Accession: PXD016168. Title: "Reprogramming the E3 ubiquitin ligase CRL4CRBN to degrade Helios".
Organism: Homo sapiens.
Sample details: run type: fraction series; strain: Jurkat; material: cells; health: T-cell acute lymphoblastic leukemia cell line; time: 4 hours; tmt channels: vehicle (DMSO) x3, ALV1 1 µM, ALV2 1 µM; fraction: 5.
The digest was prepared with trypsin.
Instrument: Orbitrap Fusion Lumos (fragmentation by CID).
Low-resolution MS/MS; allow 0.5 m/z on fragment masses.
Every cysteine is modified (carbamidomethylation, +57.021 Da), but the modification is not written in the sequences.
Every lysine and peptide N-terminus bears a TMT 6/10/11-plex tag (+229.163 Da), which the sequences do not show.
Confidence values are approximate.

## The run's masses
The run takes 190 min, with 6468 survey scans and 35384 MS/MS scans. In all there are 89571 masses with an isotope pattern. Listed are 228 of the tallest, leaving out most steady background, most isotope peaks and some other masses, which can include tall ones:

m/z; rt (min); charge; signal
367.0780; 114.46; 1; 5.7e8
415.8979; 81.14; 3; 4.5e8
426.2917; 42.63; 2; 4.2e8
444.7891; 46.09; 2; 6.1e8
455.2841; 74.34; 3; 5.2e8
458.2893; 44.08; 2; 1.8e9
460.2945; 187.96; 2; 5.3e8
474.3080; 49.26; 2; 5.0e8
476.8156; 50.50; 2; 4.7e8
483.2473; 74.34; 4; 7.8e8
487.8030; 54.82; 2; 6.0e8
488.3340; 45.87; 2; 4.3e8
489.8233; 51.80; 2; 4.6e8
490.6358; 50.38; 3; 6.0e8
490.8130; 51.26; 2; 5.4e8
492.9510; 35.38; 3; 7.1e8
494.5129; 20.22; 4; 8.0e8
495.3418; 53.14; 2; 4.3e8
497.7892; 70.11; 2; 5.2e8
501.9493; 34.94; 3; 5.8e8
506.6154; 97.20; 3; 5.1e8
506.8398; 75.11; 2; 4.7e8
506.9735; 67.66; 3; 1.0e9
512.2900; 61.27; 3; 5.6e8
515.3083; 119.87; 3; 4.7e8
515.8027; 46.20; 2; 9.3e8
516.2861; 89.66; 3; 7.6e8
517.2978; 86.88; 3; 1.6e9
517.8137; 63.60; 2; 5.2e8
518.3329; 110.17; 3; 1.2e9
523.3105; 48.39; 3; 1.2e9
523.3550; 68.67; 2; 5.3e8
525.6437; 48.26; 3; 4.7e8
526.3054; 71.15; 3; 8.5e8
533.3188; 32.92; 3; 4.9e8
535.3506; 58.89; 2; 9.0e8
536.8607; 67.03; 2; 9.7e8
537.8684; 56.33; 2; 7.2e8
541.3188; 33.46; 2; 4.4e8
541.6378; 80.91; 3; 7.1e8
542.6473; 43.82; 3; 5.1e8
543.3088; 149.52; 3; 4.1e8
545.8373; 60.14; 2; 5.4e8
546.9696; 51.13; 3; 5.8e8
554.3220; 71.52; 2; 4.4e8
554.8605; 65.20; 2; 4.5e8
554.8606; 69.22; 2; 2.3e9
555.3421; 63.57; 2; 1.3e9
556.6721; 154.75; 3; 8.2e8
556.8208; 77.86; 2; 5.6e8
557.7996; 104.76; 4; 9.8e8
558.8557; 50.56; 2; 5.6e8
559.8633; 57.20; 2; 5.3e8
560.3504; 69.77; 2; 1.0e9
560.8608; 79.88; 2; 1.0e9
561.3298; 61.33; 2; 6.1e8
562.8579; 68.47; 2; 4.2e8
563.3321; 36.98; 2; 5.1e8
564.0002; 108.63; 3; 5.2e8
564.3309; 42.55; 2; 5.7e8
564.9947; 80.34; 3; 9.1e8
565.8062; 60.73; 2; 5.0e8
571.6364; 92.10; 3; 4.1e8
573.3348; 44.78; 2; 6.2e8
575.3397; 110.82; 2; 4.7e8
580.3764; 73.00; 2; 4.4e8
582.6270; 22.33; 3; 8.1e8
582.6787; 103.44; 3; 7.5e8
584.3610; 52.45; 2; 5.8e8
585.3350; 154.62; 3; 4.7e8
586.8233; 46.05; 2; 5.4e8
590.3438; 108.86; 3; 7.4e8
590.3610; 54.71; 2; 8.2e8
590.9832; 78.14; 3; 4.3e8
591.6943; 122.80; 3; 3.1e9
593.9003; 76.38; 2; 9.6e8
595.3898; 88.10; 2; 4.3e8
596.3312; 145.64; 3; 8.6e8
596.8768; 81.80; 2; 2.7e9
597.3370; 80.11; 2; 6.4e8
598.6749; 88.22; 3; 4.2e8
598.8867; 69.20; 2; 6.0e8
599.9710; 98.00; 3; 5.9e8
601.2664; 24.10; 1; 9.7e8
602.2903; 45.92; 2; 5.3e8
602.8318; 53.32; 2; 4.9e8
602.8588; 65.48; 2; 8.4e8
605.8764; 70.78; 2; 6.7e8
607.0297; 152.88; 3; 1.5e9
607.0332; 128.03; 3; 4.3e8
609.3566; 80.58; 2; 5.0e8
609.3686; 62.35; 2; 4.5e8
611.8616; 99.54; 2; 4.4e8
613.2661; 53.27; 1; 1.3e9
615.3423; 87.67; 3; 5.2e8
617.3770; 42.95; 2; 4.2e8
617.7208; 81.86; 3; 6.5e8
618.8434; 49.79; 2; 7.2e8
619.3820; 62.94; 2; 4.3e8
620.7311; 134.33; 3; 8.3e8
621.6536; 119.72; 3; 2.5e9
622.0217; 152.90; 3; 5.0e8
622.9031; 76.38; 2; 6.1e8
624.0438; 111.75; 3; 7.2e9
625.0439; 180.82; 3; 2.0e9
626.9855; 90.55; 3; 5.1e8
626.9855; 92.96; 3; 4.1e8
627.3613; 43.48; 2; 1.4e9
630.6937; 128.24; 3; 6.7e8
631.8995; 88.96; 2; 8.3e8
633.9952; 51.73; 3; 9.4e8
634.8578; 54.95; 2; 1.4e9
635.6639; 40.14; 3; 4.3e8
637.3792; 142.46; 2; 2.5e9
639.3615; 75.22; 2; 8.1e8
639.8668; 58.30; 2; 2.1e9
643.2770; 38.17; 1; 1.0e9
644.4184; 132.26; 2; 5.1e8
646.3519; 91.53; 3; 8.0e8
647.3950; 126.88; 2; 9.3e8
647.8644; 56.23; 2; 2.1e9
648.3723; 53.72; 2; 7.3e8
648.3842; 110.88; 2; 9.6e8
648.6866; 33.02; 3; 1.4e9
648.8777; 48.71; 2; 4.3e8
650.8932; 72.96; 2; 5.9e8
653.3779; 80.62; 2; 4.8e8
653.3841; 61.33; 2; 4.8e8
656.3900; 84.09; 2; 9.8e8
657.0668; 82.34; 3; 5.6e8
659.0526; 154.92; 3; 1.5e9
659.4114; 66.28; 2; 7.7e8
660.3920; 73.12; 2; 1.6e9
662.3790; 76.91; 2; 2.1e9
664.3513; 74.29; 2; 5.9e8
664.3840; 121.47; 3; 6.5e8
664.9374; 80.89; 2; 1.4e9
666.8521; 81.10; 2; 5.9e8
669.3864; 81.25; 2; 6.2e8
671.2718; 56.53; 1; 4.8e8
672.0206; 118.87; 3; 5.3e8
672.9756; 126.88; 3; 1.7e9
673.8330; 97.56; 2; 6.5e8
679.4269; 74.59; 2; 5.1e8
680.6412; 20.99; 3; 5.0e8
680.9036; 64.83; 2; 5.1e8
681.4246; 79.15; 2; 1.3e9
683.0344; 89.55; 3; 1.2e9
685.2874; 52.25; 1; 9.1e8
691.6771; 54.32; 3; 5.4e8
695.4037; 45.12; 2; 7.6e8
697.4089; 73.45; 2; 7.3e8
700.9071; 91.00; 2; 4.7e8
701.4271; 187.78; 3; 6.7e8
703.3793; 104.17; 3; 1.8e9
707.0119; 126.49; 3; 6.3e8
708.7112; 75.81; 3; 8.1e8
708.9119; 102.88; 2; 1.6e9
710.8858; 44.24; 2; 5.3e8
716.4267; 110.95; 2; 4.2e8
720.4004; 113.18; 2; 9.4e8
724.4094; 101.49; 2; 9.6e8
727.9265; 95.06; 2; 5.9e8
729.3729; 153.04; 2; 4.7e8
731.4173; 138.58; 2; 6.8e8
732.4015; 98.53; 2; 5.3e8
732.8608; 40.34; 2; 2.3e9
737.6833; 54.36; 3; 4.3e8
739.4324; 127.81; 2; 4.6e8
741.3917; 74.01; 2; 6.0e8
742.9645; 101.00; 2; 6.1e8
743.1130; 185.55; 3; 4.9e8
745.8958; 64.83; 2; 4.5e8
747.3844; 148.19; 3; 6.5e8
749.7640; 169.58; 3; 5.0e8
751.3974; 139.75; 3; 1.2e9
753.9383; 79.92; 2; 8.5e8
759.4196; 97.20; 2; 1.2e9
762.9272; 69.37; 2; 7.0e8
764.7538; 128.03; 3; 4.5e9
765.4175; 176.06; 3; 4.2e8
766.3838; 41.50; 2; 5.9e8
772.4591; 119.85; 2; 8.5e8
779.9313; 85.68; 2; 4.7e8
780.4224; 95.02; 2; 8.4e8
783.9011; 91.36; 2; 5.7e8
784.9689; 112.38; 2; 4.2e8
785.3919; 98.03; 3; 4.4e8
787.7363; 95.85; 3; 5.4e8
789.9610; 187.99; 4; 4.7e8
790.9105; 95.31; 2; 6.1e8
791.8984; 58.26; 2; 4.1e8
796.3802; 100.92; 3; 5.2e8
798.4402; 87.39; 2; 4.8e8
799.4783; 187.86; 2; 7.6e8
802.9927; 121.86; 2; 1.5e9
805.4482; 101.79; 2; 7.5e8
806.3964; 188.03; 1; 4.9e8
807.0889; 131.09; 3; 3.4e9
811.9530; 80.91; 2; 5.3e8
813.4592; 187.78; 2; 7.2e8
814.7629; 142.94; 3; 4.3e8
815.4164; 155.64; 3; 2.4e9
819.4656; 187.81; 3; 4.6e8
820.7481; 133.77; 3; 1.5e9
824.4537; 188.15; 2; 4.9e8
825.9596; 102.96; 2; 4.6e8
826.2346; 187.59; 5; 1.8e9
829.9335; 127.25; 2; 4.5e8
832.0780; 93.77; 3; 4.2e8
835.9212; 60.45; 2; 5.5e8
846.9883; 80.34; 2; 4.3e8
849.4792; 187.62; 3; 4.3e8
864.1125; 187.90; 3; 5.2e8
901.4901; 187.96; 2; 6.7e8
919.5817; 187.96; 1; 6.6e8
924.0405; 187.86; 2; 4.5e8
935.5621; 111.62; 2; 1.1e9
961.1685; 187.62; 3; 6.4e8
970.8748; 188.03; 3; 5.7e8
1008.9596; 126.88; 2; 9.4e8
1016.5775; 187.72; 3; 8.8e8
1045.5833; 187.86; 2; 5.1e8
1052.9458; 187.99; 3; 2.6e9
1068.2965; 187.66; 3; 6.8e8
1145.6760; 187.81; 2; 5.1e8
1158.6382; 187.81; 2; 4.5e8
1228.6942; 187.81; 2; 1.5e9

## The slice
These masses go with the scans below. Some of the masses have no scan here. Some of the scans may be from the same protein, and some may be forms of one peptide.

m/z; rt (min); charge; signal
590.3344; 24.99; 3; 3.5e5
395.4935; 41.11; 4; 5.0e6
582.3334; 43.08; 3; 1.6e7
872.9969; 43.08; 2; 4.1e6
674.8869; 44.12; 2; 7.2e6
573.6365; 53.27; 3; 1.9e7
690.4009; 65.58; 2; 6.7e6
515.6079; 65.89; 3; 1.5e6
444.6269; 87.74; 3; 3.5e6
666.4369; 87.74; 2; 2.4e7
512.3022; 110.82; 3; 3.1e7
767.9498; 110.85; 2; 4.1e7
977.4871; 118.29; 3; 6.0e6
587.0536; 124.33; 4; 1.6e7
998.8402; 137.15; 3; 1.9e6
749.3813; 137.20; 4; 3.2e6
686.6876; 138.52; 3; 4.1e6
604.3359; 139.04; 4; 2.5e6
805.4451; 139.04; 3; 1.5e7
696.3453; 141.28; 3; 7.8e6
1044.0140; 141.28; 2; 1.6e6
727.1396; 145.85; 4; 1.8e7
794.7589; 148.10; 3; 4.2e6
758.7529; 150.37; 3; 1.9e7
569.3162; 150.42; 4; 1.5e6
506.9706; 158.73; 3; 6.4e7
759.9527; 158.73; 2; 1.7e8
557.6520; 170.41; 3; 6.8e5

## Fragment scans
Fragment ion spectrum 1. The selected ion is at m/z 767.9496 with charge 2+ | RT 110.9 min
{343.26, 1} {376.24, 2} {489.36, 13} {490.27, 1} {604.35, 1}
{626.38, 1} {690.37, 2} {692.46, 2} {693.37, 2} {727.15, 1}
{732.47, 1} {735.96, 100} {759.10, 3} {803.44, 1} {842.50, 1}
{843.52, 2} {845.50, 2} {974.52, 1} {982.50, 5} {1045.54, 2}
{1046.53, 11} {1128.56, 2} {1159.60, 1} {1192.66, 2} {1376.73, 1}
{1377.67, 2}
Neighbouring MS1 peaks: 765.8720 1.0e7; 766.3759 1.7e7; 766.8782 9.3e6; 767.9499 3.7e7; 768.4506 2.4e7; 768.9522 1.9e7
What each peak is:
343.26 b1
376.24 y1
489.36 y2
604.35 y3
690.37 b4
759.10 precursor-H2O 2+
803.44 b5
1046.53 b7
1159.60 b8
First choice: LM[Oxidation]AEIQDLK
Certainty: 99%

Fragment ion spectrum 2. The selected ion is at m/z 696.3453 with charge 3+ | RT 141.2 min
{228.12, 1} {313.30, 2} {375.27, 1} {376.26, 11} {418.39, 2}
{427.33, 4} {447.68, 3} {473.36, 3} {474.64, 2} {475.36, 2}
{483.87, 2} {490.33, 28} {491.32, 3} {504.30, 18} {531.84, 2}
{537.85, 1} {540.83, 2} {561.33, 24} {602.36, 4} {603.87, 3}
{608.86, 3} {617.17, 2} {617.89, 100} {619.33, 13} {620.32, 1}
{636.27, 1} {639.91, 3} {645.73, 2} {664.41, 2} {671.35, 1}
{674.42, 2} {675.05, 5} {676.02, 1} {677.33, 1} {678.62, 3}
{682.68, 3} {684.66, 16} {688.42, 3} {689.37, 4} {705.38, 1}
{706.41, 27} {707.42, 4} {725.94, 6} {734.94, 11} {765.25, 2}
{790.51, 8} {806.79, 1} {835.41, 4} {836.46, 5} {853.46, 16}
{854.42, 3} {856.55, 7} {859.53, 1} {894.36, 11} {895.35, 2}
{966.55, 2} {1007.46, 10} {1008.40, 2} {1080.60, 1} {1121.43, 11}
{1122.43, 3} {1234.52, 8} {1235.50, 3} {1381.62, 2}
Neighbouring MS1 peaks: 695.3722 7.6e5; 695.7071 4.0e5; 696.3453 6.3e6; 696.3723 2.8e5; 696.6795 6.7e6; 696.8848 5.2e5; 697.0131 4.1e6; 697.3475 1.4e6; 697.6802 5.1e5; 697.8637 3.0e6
What each peak is:
376.26 y1
427.33 y5 2+
447.68 b5 2+
473.36 y2-NH3
490.33 y2
491.32 y2 13C
504.30 b6 2+
561.33 b7 2+
602.36 y3-NH3
608.86 b8-H2O 2+
617.89 b8 2+
619.33 y3
620.32 y3 13C
636.27 b3
688.42 y4-H2O
689.37 y4-NH3
706.41 y4
707.42 y4 13C
725.94 b10-H2O 2+
734.94 b10 2+
765.25 b4
790.51 b11-H2O 2+
835.41 y5-H2O
836.46 y5-NH3
853.46 y5
854.42 y5 13C
856.55 b12 2+
894.36 b5
895.35 b5 13C
966.55 y6
1007.46 b6
1008.40 b6 13C
1080.60 y7
1121.43 b7
1122.43 b7 13C
1234.52 b8
1235.50 b8 13C
1381.62 b9
First choice: DCMEEINLFSENK
Certainty: 99%

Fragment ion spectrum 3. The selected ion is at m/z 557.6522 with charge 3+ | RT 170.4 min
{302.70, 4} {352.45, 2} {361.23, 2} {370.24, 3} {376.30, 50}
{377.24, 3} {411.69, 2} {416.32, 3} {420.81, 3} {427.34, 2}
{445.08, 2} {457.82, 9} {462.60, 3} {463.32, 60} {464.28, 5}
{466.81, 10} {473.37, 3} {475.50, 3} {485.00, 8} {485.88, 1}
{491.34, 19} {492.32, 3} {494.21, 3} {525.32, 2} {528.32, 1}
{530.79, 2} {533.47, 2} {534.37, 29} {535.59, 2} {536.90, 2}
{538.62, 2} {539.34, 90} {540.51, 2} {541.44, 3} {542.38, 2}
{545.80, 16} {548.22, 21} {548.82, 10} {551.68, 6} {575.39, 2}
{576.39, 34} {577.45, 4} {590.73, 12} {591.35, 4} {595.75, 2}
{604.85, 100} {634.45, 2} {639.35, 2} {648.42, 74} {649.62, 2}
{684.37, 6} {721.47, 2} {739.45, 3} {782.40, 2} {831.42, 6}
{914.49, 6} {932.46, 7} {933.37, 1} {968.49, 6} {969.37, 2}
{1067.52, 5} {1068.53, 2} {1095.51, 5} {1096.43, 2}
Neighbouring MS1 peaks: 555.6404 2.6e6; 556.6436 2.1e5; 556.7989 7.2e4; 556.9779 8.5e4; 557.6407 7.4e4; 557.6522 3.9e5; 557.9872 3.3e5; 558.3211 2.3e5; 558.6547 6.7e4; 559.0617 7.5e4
What each peak is:
370.24 y4 2+
376.30 y1
377.24 y1 13C
416.32 b5 2+
420.81 y5 2+
457.82 b6-H2O 2+
463.32 y2
464.28 y2 13C
466.81 b6 2+
494.21 y6 2+
539.34 b7-H2O 2+
548.22 b7 2+
576.39 y3
577.45 y3 13C
590.73 y8-H2O 2+ or y8-NH3 2+
604.85 b8 2+
639.35 b9-H2O 2+
648.42 b9 2+
684.37 b4
721.47 y4-H2O
739.45 y4
831.42 b5
914.49 b6-H2O
932.46 b6
933.37 b6 13C
1095.51 b7
1096.43 b7 13C
First choice: EDPIFTYLSK
Certainty: 99%

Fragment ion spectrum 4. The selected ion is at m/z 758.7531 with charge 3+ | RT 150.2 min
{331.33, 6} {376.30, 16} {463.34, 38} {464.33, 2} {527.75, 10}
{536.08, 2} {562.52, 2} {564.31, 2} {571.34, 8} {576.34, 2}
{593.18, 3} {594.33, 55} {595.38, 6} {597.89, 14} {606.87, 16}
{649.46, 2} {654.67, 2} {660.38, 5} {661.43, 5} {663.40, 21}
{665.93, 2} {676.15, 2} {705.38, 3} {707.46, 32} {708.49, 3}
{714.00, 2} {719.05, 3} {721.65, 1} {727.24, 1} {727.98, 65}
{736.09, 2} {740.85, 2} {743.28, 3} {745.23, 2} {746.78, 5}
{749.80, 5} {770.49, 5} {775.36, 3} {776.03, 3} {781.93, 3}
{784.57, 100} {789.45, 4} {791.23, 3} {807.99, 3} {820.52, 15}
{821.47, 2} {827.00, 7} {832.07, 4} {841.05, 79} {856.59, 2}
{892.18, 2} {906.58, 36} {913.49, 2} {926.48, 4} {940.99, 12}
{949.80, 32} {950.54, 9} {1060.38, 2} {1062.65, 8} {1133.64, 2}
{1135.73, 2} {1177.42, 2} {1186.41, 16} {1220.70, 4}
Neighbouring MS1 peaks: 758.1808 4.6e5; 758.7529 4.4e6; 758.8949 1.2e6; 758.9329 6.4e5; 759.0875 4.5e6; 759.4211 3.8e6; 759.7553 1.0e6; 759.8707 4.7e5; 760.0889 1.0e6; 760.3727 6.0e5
What each peak is:
331.33 b1
376.30 y1
463.34 y2
464.33 y2 13C
527.75 b7 2+
571.34 b8 2+
594.33 y3
595.38 y3 13C
597.89 b9-H2O 2+
606.87 b9 2+
660.38 b4
663.40 b10 2+
707.46 y4
708.49 y4 13C
727.98 b11 2+
784.57 b12 2+
789.45 b5
807.99 y12 2+
820.52 y5
821.47 y5 13C
832.07 b13-H2O 2+
841.05 b13 2+
906.58 b14 2+
926.48 b6
940.99 b15-H2O 2+
949.80 b15 2+ or y6
1062.65 y7
1220.70 y9
First choice: TSLEEHQSALELIMSK
Certainty: 99%

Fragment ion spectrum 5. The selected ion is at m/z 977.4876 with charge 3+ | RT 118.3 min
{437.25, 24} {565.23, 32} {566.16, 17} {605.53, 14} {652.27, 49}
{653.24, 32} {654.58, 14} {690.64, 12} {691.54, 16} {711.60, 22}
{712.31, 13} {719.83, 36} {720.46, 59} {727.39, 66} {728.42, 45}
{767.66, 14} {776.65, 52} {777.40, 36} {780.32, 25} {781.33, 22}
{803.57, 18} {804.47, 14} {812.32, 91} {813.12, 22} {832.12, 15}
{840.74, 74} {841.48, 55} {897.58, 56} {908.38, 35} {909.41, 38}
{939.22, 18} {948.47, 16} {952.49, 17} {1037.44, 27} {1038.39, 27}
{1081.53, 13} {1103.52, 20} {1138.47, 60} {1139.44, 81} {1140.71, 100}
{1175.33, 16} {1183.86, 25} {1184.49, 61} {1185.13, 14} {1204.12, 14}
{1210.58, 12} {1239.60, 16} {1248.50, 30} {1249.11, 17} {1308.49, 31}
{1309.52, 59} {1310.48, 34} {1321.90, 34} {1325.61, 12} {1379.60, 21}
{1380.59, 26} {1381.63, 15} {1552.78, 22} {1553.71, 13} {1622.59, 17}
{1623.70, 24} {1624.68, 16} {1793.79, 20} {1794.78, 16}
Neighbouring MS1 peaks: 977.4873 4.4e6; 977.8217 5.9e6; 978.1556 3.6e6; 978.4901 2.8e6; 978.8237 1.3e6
What each peak is:
437.25 y3
565.23 y5
605.53 b9 2+
652.27 y6
690.64 y13 2+
691.54 b11 2+
719.83 b12 2+
727.39 b5
776.65 b13 2+
780.32 y7
812.32 b14 2+
840.74 b15 2+
908.38 y8
952.49 b7
1037.44 y9
1138.47 y10
1183.86 b21 2+
1308.49 y12
1379.60 y13
First choice: VLNGNPQQEDGGLAGITEQQSGAFDR
Certainty: 99%

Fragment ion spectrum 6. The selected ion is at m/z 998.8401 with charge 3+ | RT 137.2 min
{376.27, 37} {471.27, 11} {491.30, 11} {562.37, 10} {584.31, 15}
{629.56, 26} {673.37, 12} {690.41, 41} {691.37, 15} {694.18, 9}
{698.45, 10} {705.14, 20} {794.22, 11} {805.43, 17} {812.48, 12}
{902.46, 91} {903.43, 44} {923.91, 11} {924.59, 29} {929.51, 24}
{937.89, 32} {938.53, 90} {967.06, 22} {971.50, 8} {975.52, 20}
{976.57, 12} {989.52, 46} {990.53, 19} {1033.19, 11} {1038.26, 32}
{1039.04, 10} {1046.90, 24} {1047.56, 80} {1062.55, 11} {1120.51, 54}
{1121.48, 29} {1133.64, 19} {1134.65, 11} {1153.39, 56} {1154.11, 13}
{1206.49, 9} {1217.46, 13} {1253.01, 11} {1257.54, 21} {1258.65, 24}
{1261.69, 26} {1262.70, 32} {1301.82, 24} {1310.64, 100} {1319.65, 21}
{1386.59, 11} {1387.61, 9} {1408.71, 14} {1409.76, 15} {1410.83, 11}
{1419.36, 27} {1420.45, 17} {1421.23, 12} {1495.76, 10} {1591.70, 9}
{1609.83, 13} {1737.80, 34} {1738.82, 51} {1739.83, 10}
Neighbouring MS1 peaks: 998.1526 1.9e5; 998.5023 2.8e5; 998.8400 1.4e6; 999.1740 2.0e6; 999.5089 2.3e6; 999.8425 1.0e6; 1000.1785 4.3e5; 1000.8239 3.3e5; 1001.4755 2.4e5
What each peak is:
376.27 y1
471.27 b2
491.30 y2
562.37 y3
584.31 b3
629.56 y9 2+
673.37 y4-NH3
690.41 y4
691.37 y4 13C
698.45 b4
794.22 y12 2+
805.43 y5
812.48 b5
902.46 y6
903.43 y6 13C
937.89 b14 2+
967.06 y15 2+
971.50 y7-H2O
975.52 b6
976.57 b6 13C
989.52 y7
990.53 y7 13C
1038.26 b16-H2O 2+
1046.90 b16 2+
1062.55 b7
1120.51 y8
1121.48 y8 13C
1133.64 b8
1134.65 b8 13C
1153.39 b18 2+
1206.49 y19 2+
1217.46 b19 2+
1253.01 b20 2+
1257.54 y9
1261.69 b9
1262.70 y20 2+
1386.59 y10
1387.61 y10 13C
1408.71 b10
1409.76 b10 13C
1495.76 b11
1737.80 b13
First choice: QILNNYSAQFSLEHMSPDQADK
Certainty: 99%

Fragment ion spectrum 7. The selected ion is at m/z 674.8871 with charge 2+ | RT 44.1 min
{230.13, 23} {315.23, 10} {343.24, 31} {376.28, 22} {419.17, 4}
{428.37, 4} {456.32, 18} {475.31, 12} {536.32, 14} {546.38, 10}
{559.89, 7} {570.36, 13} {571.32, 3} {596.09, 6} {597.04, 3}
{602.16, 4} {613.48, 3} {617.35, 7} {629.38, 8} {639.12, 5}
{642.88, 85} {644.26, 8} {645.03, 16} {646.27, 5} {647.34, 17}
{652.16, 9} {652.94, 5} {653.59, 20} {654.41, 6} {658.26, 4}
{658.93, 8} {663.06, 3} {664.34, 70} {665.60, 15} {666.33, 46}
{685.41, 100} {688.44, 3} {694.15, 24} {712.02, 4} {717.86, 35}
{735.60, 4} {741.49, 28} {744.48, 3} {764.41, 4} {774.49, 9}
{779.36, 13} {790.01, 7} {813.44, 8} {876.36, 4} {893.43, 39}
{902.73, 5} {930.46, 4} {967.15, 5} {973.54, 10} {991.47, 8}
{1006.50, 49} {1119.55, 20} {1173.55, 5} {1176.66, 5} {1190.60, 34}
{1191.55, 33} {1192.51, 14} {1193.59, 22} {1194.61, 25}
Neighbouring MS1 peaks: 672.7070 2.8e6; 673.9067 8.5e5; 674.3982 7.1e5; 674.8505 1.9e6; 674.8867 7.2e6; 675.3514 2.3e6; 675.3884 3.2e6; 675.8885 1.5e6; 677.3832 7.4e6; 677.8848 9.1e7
What each peak is:
315.23 a1
343.24 b1
376.28 y1
428.37 a2
456.32 b2
536.32 y2
570.36 b3
571.32 b3 13C
647.34 y3-NH3
664.34 y3
666.33 precursor-H2O 2+
685.41 b4
779.36 y4
813.44 b5
876.36 y5-NH3
893.43 y5
973.54 b6
1006.50 y6
First choice: LLNDQCK
Certainty: 99%

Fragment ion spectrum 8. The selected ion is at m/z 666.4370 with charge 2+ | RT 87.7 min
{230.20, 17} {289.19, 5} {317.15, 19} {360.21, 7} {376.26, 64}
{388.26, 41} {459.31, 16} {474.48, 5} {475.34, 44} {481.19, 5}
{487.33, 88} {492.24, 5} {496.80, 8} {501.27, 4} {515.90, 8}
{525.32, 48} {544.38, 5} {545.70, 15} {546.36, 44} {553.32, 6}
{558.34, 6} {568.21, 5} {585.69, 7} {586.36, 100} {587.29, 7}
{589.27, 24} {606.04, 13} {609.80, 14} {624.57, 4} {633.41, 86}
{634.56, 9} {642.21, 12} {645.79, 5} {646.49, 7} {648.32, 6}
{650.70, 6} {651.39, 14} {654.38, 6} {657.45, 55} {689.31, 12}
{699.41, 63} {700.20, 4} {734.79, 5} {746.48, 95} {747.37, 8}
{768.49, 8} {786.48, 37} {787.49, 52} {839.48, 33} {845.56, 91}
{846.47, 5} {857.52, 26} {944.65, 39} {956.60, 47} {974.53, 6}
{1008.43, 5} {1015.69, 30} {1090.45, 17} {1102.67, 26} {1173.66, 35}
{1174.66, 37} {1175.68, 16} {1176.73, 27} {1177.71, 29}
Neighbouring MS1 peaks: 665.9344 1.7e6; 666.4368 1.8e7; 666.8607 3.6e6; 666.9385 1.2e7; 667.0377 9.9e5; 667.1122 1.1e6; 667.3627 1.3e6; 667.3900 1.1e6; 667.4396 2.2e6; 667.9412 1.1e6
What each peak is:
289.19 a1
317.15 b1
360.21 a2
376.26 y1
388.26 b2
459.31 a3
475.34 y2
487.33 b3
546.36 y3
558.34 a4
568.21 b4-H2O
586.36 b4
587.29 b4 13C
633.41 y4
634.56 y4 13C
657.45 precursor-H2O 2+
699.41 b5
746.48 y5
747.37 y5 13C
768.49 b6-H2O
786.48 b6
839.48 b7-H2O
845.56 y6
846.47 y6 13C
857.52 b7
944.65 y7
956.60 b8
1015.69 y8
First choice: SAVVLSAVK
Certainty: 99%

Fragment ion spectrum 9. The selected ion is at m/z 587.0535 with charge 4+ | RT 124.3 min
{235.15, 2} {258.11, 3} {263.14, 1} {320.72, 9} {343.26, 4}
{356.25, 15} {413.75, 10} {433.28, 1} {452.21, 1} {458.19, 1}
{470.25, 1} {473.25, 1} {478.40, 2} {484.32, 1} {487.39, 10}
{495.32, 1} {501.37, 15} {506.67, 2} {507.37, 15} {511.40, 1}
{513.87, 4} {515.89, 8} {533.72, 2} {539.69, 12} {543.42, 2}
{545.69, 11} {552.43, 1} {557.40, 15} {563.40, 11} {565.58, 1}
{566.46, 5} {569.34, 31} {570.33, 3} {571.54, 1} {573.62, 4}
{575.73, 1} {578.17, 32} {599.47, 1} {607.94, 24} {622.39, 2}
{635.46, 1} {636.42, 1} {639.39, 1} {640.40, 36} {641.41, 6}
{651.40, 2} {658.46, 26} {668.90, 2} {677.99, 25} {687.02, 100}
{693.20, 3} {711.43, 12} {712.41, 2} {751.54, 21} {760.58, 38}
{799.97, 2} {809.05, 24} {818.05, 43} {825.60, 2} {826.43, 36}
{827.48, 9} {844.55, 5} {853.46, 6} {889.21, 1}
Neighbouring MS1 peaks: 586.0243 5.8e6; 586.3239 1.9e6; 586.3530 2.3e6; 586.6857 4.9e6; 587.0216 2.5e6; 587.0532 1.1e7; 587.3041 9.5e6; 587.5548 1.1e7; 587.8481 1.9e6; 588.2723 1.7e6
What each peak is:
320.72 b4 2+
343.26 b1
356.25 b5 2+
413.75 y6 2+ or b6 2+
487.39 b7 2+
513.87 y8 2+
515.89 b8 2+
545.69 y14 3+
557.40 y9 2+ or b9-H2O 2+
566.46 b9 2+
569.34 b3
570.33 b3 13C
607.94 y10 2+ or b10-H2O 2+
640.40 b4
641.41 b4 13C
658.46 y11 2+
677.99 y12-H2O 2+
687.02 y12 2+
711.43 b5
712.41 b5 13C
751.54 b13-H2O 2+ or y13-H2O 2+
760.58 y13 2+ or b13 2+
809.05 y14-H2O 2+
818.05 y14 2+
826.43 y6 or b6
844.55 y15-H2O 2+
853.46 y15 2+
First choice: LPEAADFGTTSSLHFVHMR
Certainty: 99%

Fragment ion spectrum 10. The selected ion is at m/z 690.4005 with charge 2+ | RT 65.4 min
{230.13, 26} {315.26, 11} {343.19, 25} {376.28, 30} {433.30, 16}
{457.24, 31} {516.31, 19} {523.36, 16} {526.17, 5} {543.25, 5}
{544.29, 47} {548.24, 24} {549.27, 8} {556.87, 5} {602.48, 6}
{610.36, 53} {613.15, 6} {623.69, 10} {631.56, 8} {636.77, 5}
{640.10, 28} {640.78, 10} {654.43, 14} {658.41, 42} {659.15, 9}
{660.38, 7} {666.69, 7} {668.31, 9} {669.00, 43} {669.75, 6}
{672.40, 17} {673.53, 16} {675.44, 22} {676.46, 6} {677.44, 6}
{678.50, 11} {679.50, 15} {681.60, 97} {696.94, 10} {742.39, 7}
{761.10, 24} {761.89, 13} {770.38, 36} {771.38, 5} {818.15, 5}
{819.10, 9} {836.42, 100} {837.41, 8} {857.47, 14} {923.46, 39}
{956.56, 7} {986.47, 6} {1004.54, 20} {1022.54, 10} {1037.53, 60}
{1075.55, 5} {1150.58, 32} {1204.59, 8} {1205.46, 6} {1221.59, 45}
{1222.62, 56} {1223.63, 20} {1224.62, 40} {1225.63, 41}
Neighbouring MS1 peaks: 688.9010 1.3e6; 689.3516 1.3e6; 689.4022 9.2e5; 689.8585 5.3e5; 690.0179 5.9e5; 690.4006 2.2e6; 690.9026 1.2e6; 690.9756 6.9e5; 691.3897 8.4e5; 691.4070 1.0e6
What each peak is:
315.26 a1
343.19 b1
376.28 y1
457.24 b2
516.31 a3
523.36 y2
526.17 b3-H2O
544.29 b3
610.36 y3
681.60 precursor-H2O 2+
742.39 a5
770.38 b5
771.38 b5 13C
836.42 y5
837.41 y5 13C
857.47 b6
923.46 y6
986.47 b7-H2O
1004.54 b7
1037.53 y7
First choice: LNSPESFK
Certainty: 99%

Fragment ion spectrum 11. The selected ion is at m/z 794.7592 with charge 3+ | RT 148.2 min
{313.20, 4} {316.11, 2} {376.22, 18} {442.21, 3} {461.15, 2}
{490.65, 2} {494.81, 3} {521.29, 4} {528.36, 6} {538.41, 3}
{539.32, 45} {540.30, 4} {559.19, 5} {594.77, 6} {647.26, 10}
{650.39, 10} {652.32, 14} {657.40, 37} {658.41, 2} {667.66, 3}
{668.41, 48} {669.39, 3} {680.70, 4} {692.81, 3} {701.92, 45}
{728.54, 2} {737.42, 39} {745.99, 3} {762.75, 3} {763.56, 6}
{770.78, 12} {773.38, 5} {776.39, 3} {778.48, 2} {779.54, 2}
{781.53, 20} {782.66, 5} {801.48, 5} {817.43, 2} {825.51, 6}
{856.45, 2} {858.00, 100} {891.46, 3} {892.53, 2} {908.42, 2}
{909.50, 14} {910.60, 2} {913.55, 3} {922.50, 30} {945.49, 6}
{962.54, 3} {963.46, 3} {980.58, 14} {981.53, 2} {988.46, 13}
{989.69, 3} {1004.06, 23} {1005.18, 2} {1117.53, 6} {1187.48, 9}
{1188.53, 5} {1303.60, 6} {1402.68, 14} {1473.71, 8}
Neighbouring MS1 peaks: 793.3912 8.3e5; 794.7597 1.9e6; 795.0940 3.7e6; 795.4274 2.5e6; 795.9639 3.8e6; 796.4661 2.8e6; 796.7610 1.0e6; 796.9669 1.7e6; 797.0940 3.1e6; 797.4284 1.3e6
What each peak is:
316.11 a1
376.22 y1
521.29 y2-H2O
528.36 b3
539.32 y2
559.19 b8 2+
594.77 b9 2+
650.39 y3-H2O
652.32 b10 2+
657.40 b4
658.41 b4 13C
668.41 y3
669.39 y3 13C
692.81 b11-H2O 2+
701.92 b11 2+
737.42 b12 2+
770.78 y11-NH3 2+ or y11-H2O 2+
779.54 y11 2+
781.53 y4
782.66 y4 13C
801.48 b13 2+
825.51 b6
858.00 b14 2+
891.46 y5-H2O
909.50 y5
910.60 y5 13C
913.55 b15-H2O 2+
922.50 b15 2+
962.54 y6-H2O
980.58 y6
981.53 y6 13C
988.46 b7
1004.06 b16 2+
1117.53 b8
1303.60 b10
1402.68 b11
1473.71 b12
First choice: NLAEPAYEADVAQLEYK
Certainty: 99%

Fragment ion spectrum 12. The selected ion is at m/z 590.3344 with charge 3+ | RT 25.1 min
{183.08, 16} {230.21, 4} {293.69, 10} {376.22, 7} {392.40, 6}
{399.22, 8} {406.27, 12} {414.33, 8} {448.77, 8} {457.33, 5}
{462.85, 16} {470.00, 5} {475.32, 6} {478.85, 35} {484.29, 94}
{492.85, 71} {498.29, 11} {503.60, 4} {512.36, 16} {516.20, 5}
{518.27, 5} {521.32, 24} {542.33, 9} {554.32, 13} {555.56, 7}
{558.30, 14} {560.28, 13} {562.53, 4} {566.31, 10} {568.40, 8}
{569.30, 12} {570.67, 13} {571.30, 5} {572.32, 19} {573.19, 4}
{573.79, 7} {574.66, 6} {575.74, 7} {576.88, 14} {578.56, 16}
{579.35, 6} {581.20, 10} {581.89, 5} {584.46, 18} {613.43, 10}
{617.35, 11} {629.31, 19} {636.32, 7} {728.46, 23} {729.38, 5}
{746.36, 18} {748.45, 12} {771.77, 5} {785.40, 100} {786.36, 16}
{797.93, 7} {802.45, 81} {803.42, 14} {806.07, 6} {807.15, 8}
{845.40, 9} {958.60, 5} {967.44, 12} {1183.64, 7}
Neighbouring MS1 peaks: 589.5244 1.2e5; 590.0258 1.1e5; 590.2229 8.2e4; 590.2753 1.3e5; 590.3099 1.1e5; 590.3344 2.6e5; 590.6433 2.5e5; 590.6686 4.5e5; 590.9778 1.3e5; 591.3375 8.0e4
What each peak is:
293.69 b3 2+
406.27 b5 2+
414.33 y7-H2O 2+
457.33 b2
462.85 b6 2+
498.29 y4-H2O
512.36 b7 2+
516.20 y4
558.30 a3
569.30 b3-NH3
576.88 b8 2+
584.46 precursor-H2O 3+
617.35 y5
746.36 y6
748.45 b11 2+
797.93 b12 2+
845.40 y7
958.60 y8
1183.64 y10
First choice: RAEPQLVETQNVR
Certainty: 99%

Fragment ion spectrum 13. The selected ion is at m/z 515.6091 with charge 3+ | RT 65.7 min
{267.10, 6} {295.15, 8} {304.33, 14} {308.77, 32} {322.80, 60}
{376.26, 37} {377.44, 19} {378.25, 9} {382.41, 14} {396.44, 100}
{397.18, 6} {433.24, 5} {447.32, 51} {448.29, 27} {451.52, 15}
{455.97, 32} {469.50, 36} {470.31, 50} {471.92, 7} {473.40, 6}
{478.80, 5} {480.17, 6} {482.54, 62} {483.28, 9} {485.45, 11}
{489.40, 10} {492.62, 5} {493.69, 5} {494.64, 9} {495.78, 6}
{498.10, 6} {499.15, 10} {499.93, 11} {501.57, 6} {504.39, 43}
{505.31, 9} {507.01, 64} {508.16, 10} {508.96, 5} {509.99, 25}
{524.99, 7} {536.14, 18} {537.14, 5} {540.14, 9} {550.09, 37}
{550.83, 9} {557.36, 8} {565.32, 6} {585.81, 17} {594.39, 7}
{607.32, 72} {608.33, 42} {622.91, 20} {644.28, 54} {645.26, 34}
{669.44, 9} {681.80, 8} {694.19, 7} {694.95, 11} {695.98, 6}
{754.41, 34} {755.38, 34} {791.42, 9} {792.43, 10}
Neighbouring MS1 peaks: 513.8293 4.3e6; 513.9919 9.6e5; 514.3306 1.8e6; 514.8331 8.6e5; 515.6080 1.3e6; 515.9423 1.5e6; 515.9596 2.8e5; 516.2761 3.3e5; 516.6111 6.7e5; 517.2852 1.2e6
What each peak is:
304.33 y3 2+
322.80 b3 2+
376.26 y1
396.44 b4 2+
447.32 y2
451.52 y5 2+
550.09 b6 2+
607.32 y3
644.28 b3
754.41 y4
791.42 b4
First choice: NYHFFCAK
Certainty: 98%

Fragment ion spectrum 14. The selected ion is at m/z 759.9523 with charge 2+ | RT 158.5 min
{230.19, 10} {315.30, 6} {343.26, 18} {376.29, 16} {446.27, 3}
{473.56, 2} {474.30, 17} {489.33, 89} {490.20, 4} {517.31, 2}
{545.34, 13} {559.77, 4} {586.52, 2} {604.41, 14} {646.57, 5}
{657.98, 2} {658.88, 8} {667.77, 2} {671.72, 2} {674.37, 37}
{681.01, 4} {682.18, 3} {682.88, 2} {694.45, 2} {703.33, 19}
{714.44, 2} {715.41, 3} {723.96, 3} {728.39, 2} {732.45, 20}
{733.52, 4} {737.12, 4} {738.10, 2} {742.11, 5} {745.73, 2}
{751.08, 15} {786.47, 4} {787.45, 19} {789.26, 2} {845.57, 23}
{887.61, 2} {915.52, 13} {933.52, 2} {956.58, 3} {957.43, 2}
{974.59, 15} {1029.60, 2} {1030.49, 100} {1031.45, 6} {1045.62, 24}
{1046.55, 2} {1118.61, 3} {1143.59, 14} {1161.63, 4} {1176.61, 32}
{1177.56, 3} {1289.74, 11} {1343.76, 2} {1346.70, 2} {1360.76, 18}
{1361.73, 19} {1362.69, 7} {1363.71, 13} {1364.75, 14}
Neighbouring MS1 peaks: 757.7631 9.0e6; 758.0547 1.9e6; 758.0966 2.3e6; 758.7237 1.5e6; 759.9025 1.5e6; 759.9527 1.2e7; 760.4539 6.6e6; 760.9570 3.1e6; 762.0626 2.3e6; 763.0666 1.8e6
Against scan 1, the neutral mass is about 15.99 Da lighter. Recurring here: scan 1's b1, y1, y2 and y3. Moved by the same mass: scan 1's b4 to 674.37, b5 to 787.45, b7 to 1030.49, b8 to 1143.59.
What each peak is:
315.30 a1
343.26 b1
376.29 y1
446.27 a2
474.30 b2
489.33 y2
490.20 y2 13C
517.31 a3
545.34 b3
604.41 y3
674.37 b4
714.44 y4-H2O
715.41 y4-NH3
732.45 y4
733.52 y4 13C
751.08 precursor-H2O 2+
787.45 b5
845.57 y5
887.61 a6
915.52 b6
956.58 y6-H2O
957.43 y6-H2O 13C
974.59 y6
1030.49 b7
1031.45 b7 13C
1045.62 y7
1046.55 y7 13C
1143.59 b8
1176.61 y8
1177.56 y8 13C
First choice: LMAEIQDLK
Certainty: 99%

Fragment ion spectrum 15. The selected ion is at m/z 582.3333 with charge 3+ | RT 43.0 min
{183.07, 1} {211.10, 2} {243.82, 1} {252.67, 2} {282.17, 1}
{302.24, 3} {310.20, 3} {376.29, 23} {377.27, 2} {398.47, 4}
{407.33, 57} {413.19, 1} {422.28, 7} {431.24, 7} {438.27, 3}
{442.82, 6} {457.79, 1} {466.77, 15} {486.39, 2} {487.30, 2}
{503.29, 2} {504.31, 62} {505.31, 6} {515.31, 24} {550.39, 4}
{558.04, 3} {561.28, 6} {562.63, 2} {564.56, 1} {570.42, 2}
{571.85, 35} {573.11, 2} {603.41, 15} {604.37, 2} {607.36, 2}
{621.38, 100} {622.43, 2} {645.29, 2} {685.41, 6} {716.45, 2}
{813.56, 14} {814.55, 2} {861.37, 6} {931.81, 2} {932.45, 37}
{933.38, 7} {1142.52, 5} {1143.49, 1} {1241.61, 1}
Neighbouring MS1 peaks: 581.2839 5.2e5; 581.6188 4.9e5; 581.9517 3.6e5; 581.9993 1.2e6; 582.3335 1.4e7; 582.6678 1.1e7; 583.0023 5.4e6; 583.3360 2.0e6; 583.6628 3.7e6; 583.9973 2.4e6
What each peak is:
302.24 y3 2+
376.29 y1
377.27 y1 13C
407.33 y5 2+
422.28 b6-H2O 2+
431.24 b6 2+
442.82 y6 2+
466.77 b7 2+
504.31 y2
505.31 y2 13C
515.31 b8 2+
571.85 b9 2+
603.41 y3
604.37 y3 13C
621.38 b10 2+
645.29 b4
716.45 y4
813.56 y5
814.55 y5 13C
861.37 b6
932.45 b7
933.38 b7 13C
1142.52 b9
1143.49 b9 13C
1241.61 b10
First choice: QAESSEAPLVQK
Certainty: 99%

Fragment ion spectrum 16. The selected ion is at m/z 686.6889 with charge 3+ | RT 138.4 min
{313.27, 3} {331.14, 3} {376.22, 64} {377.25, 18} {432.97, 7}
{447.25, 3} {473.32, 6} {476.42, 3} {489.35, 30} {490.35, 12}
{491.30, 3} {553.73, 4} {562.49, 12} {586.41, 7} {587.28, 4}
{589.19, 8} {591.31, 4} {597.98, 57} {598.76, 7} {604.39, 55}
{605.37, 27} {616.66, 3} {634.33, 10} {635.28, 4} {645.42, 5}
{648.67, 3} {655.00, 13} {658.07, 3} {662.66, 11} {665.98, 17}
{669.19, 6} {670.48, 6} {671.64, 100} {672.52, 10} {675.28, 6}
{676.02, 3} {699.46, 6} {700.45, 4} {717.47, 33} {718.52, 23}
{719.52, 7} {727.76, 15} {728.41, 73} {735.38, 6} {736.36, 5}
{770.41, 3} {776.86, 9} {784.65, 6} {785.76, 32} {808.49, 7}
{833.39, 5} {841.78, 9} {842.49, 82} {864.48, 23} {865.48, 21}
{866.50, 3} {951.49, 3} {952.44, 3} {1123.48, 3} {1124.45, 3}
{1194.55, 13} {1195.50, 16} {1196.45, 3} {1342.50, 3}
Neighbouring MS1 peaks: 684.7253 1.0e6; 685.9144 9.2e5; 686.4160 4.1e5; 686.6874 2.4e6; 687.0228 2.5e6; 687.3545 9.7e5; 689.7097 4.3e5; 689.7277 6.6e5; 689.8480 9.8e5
What each peak is:
376.22 y1
377.25 y1 13C
476.42 b7 2+
489.35 y2
490.35 y2 13C
562.49 b9 2+
586.41 y3-H2O
597.98 y9 2+ or b10 2+
604.39 y3
605.37 y3 13C
634.33 b4
635.28 b4 13C
662.66 y10 2+ or b11-H2O 2+
671.64 b11 2+
699.46 y4-H2O
717.47 y4
727.76 b12 2+
735.38 b5
785.76 b13 2+
841.78 b14 2+
864.48 y5 or b6
951.49 b7
1123.48 b9
1194.55 b10
First choice: SMGETESGDAFLDLK
Certainty: 99%

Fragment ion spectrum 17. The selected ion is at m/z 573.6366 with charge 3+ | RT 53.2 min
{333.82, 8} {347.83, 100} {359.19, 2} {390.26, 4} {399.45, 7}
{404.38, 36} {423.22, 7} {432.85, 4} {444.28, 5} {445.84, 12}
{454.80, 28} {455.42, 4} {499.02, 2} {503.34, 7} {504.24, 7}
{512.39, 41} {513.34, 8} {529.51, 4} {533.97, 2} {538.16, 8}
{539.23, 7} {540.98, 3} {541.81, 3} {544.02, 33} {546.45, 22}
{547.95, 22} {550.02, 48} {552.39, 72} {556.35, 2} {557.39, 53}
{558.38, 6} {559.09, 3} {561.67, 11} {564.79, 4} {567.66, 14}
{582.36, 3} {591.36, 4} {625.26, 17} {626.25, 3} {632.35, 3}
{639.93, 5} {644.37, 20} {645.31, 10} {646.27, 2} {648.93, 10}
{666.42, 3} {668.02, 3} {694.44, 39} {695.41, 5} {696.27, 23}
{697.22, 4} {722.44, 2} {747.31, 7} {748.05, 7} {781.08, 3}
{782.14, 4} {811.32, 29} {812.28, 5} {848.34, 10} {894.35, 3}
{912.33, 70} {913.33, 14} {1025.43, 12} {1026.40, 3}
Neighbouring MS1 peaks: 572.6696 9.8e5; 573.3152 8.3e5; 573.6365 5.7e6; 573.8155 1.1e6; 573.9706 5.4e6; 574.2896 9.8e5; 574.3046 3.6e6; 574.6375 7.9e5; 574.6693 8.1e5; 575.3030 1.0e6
What each peak is:
347.83 b4 2+
404.38 b5 2+
423.22 y3
444.28 b2
445.84 b6-H2O 2+
454.80 b6 2+
512.39 b7 2+
538.16 y4
547.95 b8 2+
557.39 b3
558.38 b3 13C
567.66 precursor-H2O 3+
591.36 b9 2+
625.26 y5
626.25 y5 13C
648.93 b10 2+
694.44 b4
695.41 b4 13C
696.27 y6
697.22 y6 13C
722.44 b11 2+
811.32 y7
812.28 y7 13C
894.35 y8-H2O
912.33 y8
913.33 y8 13C
1025.43 y9
1026.40 y9 13C
First choice: ITLHITDASDM[Oxidation]TR
Certainty: 99%

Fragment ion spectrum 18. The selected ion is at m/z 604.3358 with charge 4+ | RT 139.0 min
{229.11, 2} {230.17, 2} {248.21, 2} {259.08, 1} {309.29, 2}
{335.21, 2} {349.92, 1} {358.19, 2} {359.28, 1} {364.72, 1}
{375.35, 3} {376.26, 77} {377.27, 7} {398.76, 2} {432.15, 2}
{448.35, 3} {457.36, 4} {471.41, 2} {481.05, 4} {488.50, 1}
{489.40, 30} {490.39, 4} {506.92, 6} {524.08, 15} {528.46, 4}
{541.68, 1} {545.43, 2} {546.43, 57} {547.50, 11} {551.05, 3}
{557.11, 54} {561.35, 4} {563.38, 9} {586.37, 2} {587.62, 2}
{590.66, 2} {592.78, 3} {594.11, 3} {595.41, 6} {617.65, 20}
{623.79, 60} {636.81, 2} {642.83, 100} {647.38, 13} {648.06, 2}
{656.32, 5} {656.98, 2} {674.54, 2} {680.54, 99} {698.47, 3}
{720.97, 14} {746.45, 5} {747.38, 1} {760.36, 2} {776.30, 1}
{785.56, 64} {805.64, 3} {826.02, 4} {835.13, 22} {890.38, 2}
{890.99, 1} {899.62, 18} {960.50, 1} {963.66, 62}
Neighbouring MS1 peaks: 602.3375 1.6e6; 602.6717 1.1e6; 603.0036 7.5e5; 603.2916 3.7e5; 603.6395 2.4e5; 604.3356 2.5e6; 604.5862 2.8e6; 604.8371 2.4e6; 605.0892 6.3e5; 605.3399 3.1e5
What each peak is:
376.26 y1
377.27 y1 13C
457.36 b7 2+
489.40 y2
490.39 y2 13C
506.92 b8 2+
528.46 y3-H2O
546.43 y3
547.50 y3 13C
563.38 b9 2+
647.38 b11-H2O 2+
656.32 b11 2+
720.97 b12 2+
746.45 y5
747.38 y5 13C
785.56 b13 2+
826.02 b14-H2O 2+
835.13 b14 2+
899.62 b15 2+
963.66 b17 2+
First choice: ESSHSGVVLSVEEVEAGLK
Certainty: 99%

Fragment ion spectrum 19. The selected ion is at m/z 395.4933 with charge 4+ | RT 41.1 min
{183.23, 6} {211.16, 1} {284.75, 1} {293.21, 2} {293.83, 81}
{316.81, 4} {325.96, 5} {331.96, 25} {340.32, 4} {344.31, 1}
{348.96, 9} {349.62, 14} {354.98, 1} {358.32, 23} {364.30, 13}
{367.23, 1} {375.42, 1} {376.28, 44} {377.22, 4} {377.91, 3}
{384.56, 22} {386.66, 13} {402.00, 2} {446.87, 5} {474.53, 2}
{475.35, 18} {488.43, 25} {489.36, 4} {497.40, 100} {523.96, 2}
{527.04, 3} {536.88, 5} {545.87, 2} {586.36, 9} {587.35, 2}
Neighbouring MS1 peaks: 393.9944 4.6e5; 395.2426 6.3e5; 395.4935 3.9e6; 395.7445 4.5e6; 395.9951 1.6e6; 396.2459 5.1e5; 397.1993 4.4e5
What each peak is:
293.83 y3 2+
331.96 b6 3+
358.32 y1-H2O or b7-H2O 3+
364.30 b7 3+
376.28 y1
377.22 y1 13C
446.87 b5 2+
488.43 b6-H2O 2+
497.40 b6 2+
536.88 b7-H2O 2+
586.36 y3
587.35 y3 13C
First choice: HFQHLTPIK
Certainty: 98%

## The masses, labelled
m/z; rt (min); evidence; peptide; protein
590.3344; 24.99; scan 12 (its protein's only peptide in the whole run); RAEPQLVETQNVR; CCDC88B (rests on one peptide)
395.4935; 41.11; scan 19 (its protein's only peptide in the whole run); HFQHLTPIK; DDB2 (rests on one peptide)
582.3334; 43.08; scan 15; QAESSEAPLVQK; SYNE2
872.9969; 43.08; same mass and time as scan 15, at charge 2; QAESSEAPLVQK; SYNE2
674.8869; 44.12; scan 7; LLNDQCK; SYNE2
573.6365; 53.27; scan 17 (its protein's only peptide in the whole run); ITLHITDASDM[Oxidation]TR; ZPR1 (rests on one peptide)
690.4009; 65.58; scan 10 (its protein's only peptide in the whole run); LNSPESFK; PTCD2 (rests on one peptide)
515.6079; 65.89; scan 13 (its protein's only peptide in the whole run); NYHFFCAK; PHF11 (rests on one peptide)
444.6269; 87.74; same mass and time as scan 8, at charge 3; SAVVLSAVK; AP2B1 (or a close relative)
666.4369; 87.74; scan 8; SAVVLSAVK; AP2B1 (or a close relative)
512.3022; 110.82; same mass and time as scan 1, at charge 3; LM[Oxidation]AEIQDLK; THOC5
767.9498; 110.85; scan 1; LM[Oxidation]AEIQDLK; THOC5
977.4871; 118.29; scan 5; VLNGNPQQEDGGLAGITEQQSGAFDR; SYNE2
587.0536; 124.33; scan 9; LPEAADFGTTSSLHFVHMR; GRSF1
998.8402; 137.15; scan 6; QILNNYSAQFSLEHMSPDQADK; SYNE2
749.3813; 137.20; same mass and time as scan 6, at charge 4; QILNNYSAQFSLEHMSPDQADK; SYNE2
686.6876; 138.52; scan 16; SMGETESGDAFLDLK; EIF4ENIF1
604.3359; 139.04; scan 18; ESSHSGVVLSVEEVEAGLK; EIF4ENIF1
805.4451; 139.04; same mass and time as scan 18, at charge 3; ESSHSGVVLSVEEVEAGLK; EIF4ENIF1
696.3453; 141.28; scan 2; DCMEEINLFSENK; SYNE2
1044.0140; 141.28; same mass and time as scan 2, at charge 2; DCMEEINLFSENK; SYNE2
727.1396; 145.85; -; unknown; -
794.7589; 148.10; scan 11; NLAEPAYEADVAQLEYK; NRDC
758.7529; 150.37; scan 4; TSLEEHQSALELIMSK; FGFR1OP2
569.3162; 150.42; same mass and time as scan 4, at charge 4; TSLEEHQSALELIMSK; FGFR1OP2
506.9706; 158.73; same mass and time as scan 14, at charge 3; LMAEIQDLK; THOC5
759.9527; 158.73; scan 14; LMAEIQDLK; THOC5
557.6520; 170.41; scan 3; EDPIFTYLSK; TTC17

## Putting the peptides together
- Scans 2, 5, 6, 7 and 15: 5 peptides of Nesprin-2 (SYNE2, Q8WXH0). These scans cover residues 1839-1845, 2103-2114, 4010-4031, 5958-5970 and 6509-6534 of its 6885 residues.
- Scans 16 and 18: 2 peptides of Eukaryotic translation initiation factor 4E transporter (EIF4ENIF1, Q9NRA8). These scans cover residues 5-19 and 425-443 of its 985 residues.